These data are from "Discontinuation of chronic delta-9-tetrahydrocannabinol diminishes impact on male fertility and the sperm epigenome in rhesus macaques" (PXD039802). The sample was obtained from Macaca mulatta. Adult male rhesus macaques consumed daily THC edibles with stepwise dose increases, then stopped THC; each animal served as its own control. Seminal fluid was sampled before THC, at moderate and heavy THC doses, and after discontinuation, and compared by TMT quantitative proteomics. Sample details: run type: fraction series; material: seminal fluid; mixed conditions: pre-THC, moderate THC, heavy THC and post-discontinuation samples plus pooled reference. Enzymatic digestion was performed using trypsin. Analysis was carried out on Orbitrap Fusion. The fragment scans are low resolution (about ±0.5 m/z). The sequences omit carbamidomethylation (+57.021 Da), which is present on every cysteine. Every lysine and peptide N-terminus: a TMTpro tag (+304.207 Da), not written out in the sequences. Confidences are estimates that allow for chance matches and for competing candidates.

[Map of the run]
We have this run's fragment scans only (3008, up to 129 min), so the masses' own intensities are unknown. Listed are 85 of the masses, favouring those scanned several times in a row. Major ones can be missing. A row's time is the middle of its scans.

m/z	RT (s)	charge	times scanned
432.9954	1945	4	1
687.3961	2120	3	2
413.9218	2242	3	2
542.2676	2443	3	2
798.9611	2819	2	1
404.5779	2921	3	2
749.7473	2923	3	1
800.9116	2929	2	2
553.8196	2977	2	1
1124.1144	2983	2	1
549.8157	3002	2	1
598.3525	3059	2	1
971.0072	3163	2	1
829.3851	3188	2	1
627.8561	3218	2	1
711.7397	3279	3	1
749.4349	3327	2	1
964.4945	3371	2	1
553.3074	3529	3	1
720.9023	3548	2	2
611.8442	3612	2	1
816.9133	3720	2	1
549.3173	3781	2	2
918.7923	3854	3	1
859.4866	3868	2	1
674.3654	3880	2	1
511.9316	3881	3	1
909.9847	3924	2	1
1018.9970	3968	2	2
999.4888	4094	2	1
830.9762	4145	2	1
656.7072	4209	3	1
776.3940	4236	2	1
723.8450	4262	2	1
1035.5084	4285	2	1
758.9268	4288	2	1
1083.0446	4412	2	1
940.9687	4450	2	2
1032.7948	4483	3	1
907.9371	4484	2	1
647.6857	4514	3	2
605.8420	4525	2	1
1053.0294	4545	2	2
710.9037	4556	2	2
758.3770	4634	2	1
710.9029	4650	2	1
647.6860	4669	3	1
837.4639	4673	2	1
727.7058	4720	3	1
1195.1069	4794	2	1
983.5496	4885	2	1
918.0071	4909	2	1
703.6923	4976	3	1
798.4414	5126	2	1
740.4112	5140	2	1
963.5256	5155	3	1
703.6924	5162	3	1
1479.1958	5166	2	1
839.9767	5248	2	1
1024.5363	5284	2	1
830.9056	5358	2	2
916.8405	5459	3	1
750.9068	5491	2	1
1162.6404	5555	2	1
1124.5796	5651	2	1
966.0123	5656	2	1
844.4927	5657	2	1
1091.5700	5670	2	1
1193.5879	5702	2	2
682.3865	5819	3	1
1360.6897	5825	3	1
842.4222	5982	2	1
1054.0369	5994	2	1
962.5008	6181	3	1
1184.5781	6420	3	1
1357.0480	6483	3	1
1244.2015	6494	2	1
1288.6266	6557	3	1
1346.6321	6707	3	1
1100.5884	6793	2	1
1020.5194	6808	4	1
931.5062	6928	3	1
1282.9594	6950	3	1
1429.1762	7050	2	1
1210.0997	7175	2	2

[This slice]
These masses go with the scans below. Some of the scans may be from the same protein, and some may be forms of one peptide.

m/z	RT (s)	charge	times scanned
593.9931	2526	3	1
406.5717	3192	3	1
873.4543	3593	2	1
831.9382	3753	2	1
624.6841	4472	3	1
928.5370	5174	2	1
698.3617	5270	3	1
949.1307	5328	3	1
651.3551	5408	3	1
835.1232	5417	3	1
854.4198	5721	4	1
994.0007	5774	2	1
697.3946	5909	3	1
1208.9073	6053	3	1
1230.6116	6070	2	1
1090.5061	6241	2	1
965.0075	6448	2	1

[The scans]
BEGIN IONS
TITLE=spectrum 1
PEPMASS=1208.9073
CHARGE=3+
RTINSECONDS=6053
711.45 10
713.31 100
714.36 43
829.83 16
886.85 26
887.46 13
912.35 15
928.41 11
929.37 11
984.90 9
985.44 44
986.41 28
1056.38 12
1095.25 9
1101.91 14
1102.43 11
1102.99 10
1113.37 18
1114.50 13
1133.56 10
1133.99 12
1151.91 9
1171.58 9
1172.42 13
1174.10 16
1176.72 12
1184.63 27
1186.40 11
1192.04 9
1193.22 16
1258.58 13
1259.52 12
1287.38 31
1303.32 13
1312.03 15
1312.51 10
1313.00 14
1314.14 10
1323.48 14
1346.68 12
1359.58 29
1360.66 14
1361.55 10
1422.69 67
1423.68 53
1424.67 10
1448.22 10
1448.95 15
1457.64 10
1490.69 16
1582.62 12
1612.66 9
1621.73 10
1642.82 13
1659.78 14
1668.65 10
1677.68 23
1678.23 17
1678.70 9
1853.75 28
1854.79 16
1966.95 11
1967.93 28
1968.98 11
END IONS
Peak identities: 713.31 is y6, 714.36 is y6 isotope, 829.83 is y15++, 886.85 is y16++, 912.35 is b6, 928.41 is y8, 985.44 is y9, 986.41 is y9 isotope, 1056.38 is b8, 1101.91 is y20++, 1113.37 is b9, 1114.50 is b9 isotope, 1133.99 is b20++, 1171.58 is y10, 1258.58 is y11, 1259.52 is y11 isotope, 1323.48 is b11, 1359.58 is y12, 1360.66 is y12 isotope, 1422.69 is b12, 1423.68 is b12 isotope, 1582.62 is b13, 1677.68 is b30++, 1853.75 is b16, 1854.79 is b16 isotope, 1966.95 is b17
Proposed peptide: STCSGDSGGPLVCDGVLQ(deam)GITSWGSQPCALPR (long shot, 35%)

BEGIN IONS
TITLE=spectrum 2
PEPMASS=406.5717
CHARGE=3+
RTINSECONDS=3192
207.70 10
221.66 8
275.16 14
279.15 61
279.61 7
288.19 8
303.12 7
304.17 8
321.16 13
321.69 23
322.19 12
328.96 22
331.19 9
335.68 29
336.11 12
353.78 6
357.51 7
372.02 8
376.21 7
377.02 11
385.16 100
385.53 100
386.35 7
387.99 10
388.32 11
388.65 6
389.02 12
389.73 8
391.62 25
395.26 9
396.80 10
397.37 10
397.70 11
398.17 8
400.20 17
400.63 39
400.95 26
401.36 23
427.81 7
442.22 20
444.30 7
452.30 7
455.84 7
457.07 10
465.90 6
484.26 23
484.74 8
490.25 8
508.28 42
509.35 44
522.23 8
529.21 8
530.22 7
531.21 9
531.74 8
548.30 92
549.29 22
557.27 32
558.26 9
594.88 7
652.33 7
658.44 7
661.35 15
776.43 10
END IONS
Peak identities: 221.66 is b1++, 275.16 is y4++, 279.15 is b2++, 288.19 is y2, 331.19 is y5++, 335.68 is b3++, 389.02 is y6++, 400.63 is prec-H2O+++, 401.36 is y3, 442.22 is b1, 465.90 is b5++, 522.23 is b6++, 529.21 is a2, 531.21 is y4-NH3, 548.30 is y4, 549.29 is y4 isotope, 557.27 is b2, 558.26 is b2 isotope, 652.33 is b3-H2O, 661.35 is y5, 776.43 is y6
Proposed peptide: HDLM(ox)LLR (likely, 80%); HDIM(ox)LLR (long shot, 15%)

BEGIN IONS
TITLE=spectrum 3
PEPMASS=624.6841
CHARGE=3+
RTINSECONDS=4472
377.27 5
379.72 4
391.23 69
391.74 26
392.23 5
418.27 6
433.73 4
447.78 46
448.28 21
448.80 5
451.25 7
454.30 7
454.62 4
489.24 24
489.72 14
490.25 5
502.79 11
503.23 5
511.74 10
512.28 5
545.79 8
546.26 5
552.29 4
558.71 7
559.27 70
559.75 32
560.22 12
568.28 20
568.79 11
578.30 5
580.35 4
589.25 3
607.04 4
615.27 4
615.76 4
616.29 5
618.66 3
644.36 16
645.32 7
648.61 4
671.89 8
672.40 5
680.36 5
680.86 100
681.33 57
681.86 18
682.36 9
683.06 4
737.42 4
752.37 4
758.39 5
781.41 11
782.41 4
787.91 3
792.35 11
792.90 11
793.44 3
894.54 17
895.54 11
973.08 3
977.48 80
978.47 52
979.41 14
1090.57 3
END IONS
Peak identities: 391.23 is b4++, 418.27 is b1, 447.78 is b5++, 489.24 is y8++, 545.79 is y9++, 589.25 is y5, 616.29 is a3, 644.36 is b3, 645.32 is b3 isotope, 752.37 is y6, 781.41 is b4, 782.41 is b4 isotope, 792.35 is b11++, 894.54 is b5, 895.54 is b5 isotope, 977.48 is y8, 978.47 is y8 isotope, 1090.57 is y9
Proposed peptide: IPEHIPQYTAELR picked at isotope +1 (near certain, 99%)

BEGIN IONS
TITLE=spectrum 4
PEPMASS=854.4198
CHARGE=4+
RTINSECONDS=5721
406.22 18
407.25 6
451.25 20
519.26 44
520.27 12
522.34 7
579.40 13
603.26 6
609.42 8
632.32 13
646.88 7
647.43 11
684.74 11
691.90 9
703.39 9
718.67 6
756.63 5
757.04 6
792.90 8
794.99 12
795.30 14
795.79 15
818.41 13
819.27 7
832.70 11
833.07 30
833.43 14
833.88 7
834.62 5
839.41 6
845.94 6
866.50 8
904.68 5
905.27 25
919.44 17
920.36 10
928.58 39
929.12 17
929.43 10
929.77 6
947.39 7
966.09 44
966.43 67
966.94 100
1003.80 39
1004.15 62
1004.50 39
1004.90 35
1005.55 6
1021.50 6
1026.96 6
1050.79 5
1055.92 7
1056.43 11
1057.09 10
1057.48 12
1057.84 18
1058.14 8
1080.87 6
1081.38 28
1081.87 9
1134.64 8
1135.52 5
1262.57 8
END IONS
Peak identities: 406.22 is y3, 407.25 is y3 isotope, 519.26 is y4, 520.27 is y4 isotope, 632.32 is y5, 647.43 is a3, 684.74 is b15+++, 703.39 is y6, 795.30 is y14++ or b18+++, 818.41 is y7, 819.27 is y7 isotope, 833.07 is b19+++, 919.44 is y8, 920.36 is y8 isotope, 928.58 is b22+++, 966.43 is b23+++, 1004.15 is b24+++, 1057.48 is b25+++, 1134.64 is b17++, 1262.57 is y11
Proposed peptide: LQENNHCHVACSALITDDLTDAIICAR (near certain, 99%)

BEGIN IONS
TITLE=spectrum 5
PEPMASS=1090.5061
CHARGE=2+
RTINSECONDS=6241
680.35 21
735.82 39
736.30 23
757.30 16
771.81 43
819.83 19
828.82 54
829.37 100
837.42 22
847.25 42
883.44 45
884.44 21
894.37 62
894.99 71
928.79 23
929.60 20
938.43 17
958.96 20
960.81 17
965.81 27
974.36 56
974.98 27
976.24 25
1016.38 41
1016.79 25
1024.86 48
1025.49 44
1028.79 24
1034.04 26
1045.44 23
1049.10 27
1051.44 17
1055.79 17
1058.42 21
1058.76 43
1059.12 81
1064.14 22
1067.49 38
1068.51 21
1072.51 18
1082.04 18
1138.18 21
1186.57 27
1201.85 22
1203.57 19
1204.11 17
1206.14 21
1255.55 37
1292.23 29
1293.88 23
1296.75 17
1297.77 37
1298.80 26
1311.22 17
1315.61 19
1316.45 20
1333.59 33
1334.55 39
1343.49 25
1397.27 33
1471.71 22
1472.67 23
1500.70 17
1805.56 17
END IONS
Peak identities: 680.35 is a4, 735.82 is b10++, 837.42 is b5, 847.25 is y7, 894.37 is b13++, 938.43 is b6, 974.36 is b14++, 976.24 is y8-H2O, 1024.86 is b15++, 1067.49 is b7-H2O, 1186.57 is b8, 1315.61 is b9-H2O, 1316.45 is b9-NH3, 1333.59 is b9, 1343.49 is y11, 1472.67 is y12
Proposed peptide: AFNAETFTFHADMCTL (near certain, 99%)

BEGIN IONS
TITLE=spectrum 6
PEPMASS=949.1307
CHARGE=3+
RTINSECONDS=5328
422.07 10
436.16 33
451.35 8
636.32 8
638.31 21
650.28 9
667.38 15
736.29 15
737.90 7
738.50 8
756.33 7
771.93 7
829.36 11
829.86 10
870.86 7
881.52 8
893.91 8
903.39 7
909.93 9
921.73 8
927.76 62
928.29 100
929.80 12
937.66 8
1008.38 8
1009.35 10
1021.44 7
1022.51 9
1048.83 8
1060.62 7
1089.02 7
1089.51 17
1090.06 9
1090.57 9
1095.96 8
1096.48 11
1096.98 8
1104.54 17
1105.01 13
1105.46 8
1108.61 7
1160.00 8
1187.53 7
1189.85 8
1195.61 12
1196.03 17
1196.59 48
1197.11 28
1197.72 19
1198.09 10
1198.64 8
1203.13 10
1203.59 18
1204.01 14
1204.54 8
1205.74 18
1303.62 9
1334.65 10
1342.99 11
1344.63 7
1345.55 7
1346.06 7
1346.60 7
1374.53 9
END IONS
Peak identities: 451.35 is y1, 638.31 is b3, 650.28 is y3-NH3, 667.38 is y3, 736.29 is b10++, 756.33 is y10++, 771.93 is b11++, 829.36 is b12++, 881.52 is y5, 893.91 is b13-H2O++, 1090.06 is b16++, 1104.54 is y16++, 1187.53 is b8, 1303.62 is y8, 1334.65 is b9, 1374.53 is y9
Proposed peptide: AFN(deam)AETFTFHADM(ox)CTLSEK (very likely, 95%)

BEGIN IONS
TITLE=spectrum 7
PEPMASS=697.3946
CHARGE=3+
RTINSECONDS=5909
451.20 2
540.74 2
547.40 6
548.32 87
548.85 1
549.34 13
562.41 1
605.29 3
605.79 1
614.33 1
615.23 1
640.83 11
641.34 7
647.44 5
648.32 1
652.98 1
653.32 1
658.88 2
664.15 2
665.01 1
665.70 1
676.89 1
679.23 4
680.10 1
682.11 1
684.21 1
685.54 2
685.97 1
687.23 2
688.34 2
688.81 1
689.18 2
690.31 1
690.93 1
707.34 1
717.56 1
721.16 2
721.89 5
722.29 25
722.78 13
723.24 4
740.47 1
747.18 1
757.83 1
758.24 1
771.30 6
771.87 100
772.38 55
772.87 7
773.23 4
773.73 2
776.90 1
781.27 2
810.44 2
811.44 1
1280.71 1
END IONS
Peak identities: 548.32 is y2, 605.29 is b8++, 640.83 is b9++, 647.44 is y3, 648.32 is y3 isotope, 722.29 is b10++, 771.87 is b11++, 810.44 is y4, 811.44 is y4 isotope
Proposed peptide: FSALELDEAYVPK (near certain, 99%)

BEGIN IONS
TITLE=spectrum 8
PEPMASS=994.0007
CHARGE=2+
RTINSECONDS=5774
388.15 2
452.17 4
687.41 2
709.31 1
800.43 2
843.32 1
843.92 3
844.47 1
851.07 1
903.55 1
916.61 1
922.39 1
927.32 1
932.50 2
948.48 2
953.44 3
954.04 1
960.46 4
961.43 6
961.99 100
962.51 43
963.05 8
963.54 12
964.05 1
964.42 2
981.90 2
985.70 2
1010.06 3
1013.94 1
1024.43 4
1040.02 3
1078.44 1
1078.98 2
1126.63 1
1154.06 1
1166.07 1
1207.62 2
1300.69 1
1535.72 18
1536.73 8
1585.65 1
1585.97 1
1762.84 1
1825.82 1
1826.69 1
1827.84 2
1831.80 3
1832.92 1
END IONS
Peak identities: 452.17 is b1, 687.41 is y6, 963.54 is y8, 1024.43 is b6, 1535.72 is y13, 1536.73 is y13 isotope
Proposed peptide: M(ox)PCAEDYLSVVLNR (very likely, 90%)

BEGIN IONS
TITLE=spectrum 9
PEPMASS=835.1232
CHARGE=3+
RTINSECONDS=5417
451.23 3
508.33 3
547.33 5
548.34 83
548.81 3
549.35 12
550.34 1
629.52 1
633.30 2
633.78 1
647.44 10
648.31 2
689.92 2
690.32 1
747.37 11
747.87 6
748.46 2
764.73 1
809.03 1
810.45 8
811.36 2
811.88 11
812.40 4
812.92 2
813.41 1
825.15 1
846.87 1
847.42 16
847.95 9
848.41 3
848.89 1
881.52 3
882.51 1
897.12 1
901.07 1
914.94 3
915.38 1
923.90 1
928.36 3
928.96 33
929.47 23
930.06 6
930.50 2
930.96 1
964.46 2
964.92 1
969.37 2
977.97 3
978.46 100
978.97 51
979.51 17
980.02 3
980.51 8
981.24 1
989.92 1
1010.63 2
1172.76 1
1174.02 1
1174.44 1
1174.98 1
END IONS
Relative to scan 7, the neutral mass is about 413.19 Da heavier. The peaks in common include that scan's y2, y3 and y4. Shifted by that mass, divided by the ion's charge: scan 7's b8++ to 811.88 (b11++ here), b10++ to 928.96 (b13++ here), b11++ to 978.46 (b14++ here).
Peak identities: 451.23 is y1, 548.34 is y2, 633.30 is b8++, 647.44 is y3, 648.31 is y3 isotope, 747.37 is b10++, 810.45 is y4, 811.36 is y4 isotope, 811.88 is b11++, 847.42 is b12++ or b4-H2O, 881.52 is y5, 882.51 is y5 isotope, 928.96 is b13++, 978.46 is b14++, 1010.63 is y6
Proposed peptide: RPCFSALELDEAYVPK (near certain, 99%)

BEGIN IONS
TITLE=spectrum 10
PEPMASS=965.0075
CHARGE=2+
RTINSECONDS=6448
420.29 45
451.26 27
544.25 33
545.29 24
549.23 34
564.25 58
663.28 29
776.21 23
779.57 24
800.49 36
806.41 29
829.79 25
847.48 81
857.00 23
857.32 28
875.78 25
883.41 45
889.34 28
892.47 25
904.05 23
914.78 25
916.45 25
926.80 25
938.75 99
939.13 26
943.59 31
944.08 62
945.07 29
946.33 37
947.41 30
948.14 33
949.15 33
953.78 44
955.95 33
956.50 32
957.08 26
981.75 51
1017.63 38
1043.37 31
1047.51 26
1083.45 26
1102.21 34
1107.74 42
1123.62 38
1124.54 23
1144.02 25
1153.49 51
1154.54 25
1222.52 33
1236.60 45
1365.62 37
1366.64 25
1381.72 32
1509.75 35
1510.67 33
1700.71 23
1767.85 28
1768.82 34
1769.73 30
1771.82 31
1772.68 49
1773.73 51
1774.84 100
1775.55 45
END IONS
Peak identities: 420.29 is b1, 549.23 is b2, 564.25 is y4, 663.28 is b3, 776.21 is b4, 806.41 is y6, 847.48 is b5, 955.95 is prec-H2O++, 1123.62 is b7, 1124.54 is b7 isotope, 1153.49 is y9, 1154.54 is y9 isotope, 1236.60 is b8, 1365.62 is b9, 1366.64 is b9 isotope, 1509.75 is y12, 1510.67 is y12 isotope
Proposed peptide: DENLALYIENQFR (near certain, 99%)

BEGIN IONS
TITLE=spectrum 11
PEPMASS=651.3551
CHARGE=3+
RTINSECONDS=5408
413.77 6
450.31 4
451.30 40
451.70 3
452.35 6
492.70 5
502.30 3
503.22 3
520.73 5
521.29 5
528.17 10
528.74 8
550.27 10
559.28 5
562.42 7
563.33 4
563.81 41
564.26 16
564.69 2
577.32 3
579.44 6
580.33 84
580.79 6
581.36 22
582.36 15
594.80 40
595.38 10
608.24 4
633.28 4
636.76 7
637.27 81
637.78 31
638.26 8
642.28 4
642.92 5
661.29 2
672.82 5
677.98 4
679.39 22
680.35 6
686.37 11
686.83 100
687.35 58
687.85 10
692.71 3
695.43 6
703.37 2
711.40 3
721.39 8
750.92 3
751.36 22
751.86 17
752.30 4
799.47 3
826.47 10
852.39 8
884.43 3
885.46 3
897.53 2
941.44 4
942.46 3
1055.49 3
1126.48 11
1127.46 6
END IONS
Peak identities: 413.77 is y4++, 451.30 is y1, 492.70 is b6++, 528.17 is b7++, 563.81 is b8++, 580.33 is y2, 608.24 is b3, 637.27 is b9++, 672.82 is y9++, 679.39 is y3, 680.35 is y3 isotope, 686.83 is b10++, 751.36 is b11++, 826.47 is y4, 897.53 is y5, 1055.49 is b7, 1126.48 is b8, 1127.46 is b8 isotope
Proposed peptide: GVM(ox)DNFAAFVEK (near certain, 99%)

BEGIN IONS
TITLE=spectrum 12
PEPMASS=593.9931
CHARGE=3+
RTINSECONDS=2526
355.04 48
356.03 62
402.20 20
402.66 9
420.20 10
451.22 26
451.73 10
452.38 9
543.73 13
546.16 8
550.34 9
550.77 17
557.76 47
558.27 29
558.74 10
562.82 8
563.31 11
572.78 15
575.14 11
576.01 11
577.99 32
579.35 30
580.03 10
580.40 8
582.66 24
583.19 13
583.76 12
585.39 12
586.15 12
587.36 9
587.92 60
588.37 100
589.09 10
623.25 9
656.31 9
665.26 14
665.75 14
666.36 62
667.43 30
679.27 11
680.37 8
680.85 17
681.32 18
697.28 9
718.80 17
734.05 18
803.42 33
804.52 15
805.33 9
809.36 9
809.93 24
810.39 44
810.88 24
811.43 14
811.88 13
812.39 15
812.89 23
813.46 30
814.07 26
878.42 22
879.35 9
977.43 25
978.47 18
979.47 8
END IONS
Peak identities: 420.20 is b1, 451.22 is y1, 451.73 is y5++, 557.76 is b7++, 579.35 is y2, 587.92 is prec-H2O+++, 665.26 is b9++, 666.36 is y3, 667.43 is y3 isotope, 679.27 is b3, 680.85 is y9++, 803.42 is y4, 804.52 is y4 isotope, 878.42 is b5, 879.35 is b5 isotope, 977.43 is b6, 978.47 is b6 isotope
Proposed peptide: DVCAQVHSQK (near certain, 99%)

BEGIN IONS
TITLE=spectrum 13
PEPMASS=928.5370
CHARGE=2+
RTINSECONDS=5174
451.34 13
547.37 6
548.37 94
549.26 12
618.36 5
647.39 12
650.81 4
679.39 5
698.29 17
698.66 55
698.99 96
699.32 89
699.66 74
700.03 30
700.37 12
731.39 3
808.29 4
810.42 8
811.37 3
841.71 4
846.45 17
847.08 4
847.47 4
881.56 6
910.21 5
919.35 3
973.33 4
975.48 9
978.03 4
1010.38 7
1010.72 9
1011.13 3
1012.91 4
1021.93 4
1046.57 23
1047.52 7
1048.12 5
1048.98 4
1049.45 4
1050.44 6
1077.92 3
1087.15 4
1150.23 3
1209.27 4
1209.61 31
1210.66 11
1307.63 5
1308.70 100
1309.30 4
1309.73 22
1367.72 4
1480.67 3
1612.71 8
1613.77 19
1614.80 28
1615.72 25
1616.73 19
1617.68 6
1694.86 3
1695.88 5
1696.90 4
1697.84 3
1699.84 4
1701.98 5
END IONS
Relative to scan 7, this peptide measures about 234.10 Da lighter. The peaks in common include that scan's y2, y3 and y4.
Peak identities: 451.34 is y1, 548.37 is y2, 549.26 is y2 isotope, 618.36 is b3, 647.39 is y3, 731.39 is b4, 810.42 is y4, 811.37 is y4 isotope, 846.45 is b5, 881.56 is y5, 975.48 is b6, 1010.72 is y6, 1046.57 is b7, 1047.52 is b7 isotope, 1209.61 is b8, 1210.66 is b8 isotope, 1308.70 is b9, 1367.72 is y9, 1480.67 is y10
Proposed peptide: ALELDEAYVPK (near certain, 99%)

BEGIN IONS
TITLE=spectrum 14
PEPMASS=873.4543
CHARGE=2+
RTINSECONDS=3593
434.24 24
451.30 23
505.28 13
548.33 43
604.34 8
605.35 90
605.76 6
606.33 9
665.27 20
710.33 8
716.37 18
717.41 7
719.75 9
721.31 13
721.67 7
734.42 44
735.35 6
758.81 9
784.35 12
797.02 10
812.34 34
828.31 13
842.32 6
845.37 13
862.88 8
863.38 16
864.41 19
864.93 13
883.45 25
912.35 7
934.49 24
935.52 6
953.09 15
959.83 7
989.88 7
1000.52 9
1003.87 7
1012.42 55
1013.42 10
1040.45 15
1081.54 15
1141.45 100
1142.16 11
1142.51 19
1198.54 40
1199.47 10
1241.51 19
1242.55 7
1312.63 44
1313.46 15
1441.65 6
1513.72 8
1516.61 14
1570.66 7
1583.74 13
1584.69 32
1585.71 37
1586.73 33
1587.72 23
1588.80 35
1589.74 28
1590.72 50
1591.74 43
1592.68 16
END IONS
Peak identities: 434.24 is b1, 451.30 is y1, 505.28 is b2, 548.33 is y2, 605.35 is y3, 665.27 is b3, 716.37 is y4-H2O, 734.42 is y4, 735.35 is y4 isotope, 784.35 is a4, 812.34 is b4, 845.37 is y5-H2O, 863.38 is y5, 864.41 is prec-H2O++, 883.45 is b5, 934.49 is y6, 935.52 is y6 isotope, 1012.42 is b6, 1013.42 is b6 isotope, 1081.54 is y7, 1141.45 is b7, 1198.54 is b8, 1199.47 is b8 isotope, 1241.51 is y8, 1242.55 is y8 isotope, 1312.63 is y9, 1313.46 is y9 isotope
Proposed peptide: EACFAEEGPK (near certain, 99%)

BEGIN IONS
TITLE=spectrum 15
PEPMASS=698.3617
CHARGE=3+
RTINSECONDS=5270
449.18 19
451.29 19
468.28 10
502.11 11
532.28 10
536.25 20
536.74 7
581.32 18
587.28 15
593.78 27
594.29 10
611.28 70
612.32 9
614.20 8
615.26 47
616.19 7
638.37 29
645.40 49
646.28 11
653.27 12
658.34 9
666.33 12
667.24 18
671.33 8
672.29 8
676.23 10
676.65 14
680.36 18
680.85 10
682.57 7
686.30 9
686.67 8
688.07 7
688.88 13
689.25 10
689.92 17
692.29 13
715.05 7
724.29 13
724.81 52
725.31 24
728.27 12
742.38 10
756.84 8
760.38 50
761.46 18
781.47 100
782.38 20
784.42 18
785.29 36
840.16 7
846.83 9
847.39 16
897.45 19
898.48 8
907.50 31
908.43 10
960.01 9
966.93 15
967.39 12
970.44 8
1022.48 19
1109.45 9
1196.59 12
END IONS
Peak identities: 449.18 is y7++, 468.28 is b1, 532.28 is y4, 536.25 is y9++, 581.32 is b2, 593.78 is y10++, 638.37 is b3, 645.40 is y5, 646.28 is y5 isotope, 667.24 is b10++, 724.81 is b11++, 728.27 is y13++, 742.38 is y6-H2O, 756.84 is y14++, 760.38 is y6, 761.46 is y6 isotope, 781.47 is b12++, 847.39 is b13++, 897.45 is y7, 898.48 is y7 isotope, 907.50 is b6, 908.43 is b6 isotope, 960.01 is b15++, 1022.48 is b7, 1109.45 is b8, 1196.59 is b9
Proposed peptide: YLGPGDDSSHDLMLLR (near certain, 99%)

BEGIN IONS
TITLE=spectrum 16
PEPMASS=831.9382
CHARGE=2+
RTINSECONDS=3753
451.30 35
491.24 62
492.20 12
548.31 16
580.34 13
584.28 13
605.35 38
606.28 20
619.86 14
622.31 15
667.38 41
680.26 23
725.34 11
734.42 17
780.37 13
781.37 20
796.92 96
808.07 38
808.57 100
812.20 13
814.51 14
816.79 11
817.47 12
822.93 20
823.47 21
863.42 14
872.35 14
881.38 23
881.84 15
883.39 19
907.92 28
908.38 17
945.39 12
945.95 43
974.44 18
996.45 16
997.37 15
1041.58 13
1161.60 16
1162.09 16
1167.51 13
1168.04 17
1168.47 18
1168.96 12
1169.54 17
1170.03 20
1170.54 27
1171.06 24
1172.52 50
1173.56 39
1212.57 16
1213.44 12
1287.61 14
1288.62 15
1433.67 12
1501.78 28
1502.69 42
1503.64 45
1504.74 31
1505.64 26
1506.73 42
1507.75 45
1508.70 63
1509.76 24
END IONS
Compared with scan 6, this peptide measures about 1182.51 Da lighter. The peaks in common include that scan's y1, y3 and y5.
Peak identities: 451.30 is y1, 491.24 is b2, 492.20 is b2 isotope, 580.34 is y2, 622.31 is b3, 667.38 is y3, 780.37 is y4, 822.93 is prec-H2O++, 881.38 is y5, 883.39 is b5, 996.45 is b6, 1041.58 is y6, 1172.52 is y7, 1173.56 is y7 isotope, 1212.57 is b8, 1213.44 is b8 isotope, 1287.61 is y8
Proposed peptide: ADMCTLSEK (near certain, 99%)

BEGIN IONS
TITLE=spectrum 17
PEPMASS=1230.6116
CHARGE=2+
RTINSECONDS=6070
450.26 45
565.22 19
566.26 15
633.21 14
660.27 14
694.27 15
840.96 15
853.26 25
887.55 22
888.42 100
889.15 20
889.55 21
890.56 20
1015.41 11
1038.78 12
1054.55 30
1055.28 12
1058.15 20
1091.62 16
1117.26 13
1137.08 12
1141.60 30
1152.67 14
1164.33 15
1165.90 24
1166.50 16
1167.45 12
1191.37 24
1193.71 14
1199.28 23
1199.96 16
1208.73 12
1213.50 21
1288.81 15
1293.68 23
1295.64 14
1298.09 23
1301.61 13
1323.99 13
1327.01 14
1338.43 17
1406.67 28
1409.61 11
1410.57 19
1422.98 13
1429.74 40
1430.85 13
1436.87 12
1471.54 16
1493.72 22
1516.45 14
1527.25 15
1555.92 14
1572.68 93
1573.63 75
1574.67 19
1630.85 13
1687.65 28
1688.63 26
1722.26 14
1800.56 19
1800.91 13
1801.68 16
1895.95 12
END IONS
Peak identities: 450.26 is y4, 565.22 is y5, 660.27 is b3, 694.27 is y6, 888.42 is b5, 1054.55 is y9, 1293.68 is b8, 1295.64 is y11, 1406.67 is b9, 1409.61 is y12, 1493.72 is b10, 1572.68 is y13, 1573.63 is y13 isotope, 1687.65 is y14, 1688.63 is y14 isotope, 1800.56 is y15, 1895.95 is b13
Proposed peptide: NLQLDYNQISCIEDGAFR (near certain, 99%)

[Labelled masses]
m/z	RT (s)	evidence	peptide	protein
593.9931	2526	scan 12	DVCAQVHSQK	KLK3
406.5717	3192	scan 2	HDLM(ox)LLR (I or L uncertain)	KLK3
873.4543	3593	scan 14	EACFAEEGPK	ALB
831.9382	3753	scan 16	ADMCTLSEK	ALB
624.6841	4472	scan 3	IPEHIPQYTAELR picked at isotope +1	SLIT2
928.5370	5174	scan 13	ALELDEAYVPK	ALB
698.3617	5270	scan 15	YLGPGDDSSHDLMLLR	KLK3
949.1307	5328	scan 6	AFN(deam)AETFTFHADM(ox)CTLSEK	ALB
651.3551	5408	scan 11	GVM(ox)DNFAAFVEK	ALB
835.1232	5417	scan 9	RPCFSALELDEAYVPK	ALB
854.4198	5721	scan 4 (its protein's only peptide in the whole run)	LQENNHCHVACSALITDDLTDAIICAR	Glycosyl hydrolases family 22 (GH22) domain-containing protein (A0A1D5Q6U0) (rests on one peptide)
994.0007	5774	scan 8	M(ox)PCAEDYLSVVLNR	ALB
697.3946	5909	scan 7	FSALELDEAYVPK	ALB
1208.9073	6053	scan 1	STCSGDSGGPLVCDGVLQ(deam)GITSWGSQPCALPR (only a guess)	KLK3, if the peptide is right
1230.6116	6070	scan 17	NLQLDYNQISCIEDGAFR	SLIT2
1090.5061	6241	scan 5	AFNAETFTFHADMCTL	ALB
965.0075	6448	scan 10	DENLALYIENQFR	TFRC

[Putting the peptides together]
- Scans 2, 12 and 15: 3 peptides of Prostate-specific antigen (KLK3, P33619). These scans cover residues 110-125 and 182-191 of its 261 residues. Scan 1 may belong here too.
- Scans 3 and 17: 2 peptides of Slit homolog 2 protein (SLIT2, F7H9D1). These scans cover residues 155-172 and 527-539 of its 1529 residues.
- Scans 5, 6, 7, 8, 9, 11, 13, 14 and 16: 9 peptides of Albumin (ALB, Q28522). These scans cover residues 462-475, 501-535, 562-573 and 581-590 of its 600 residues.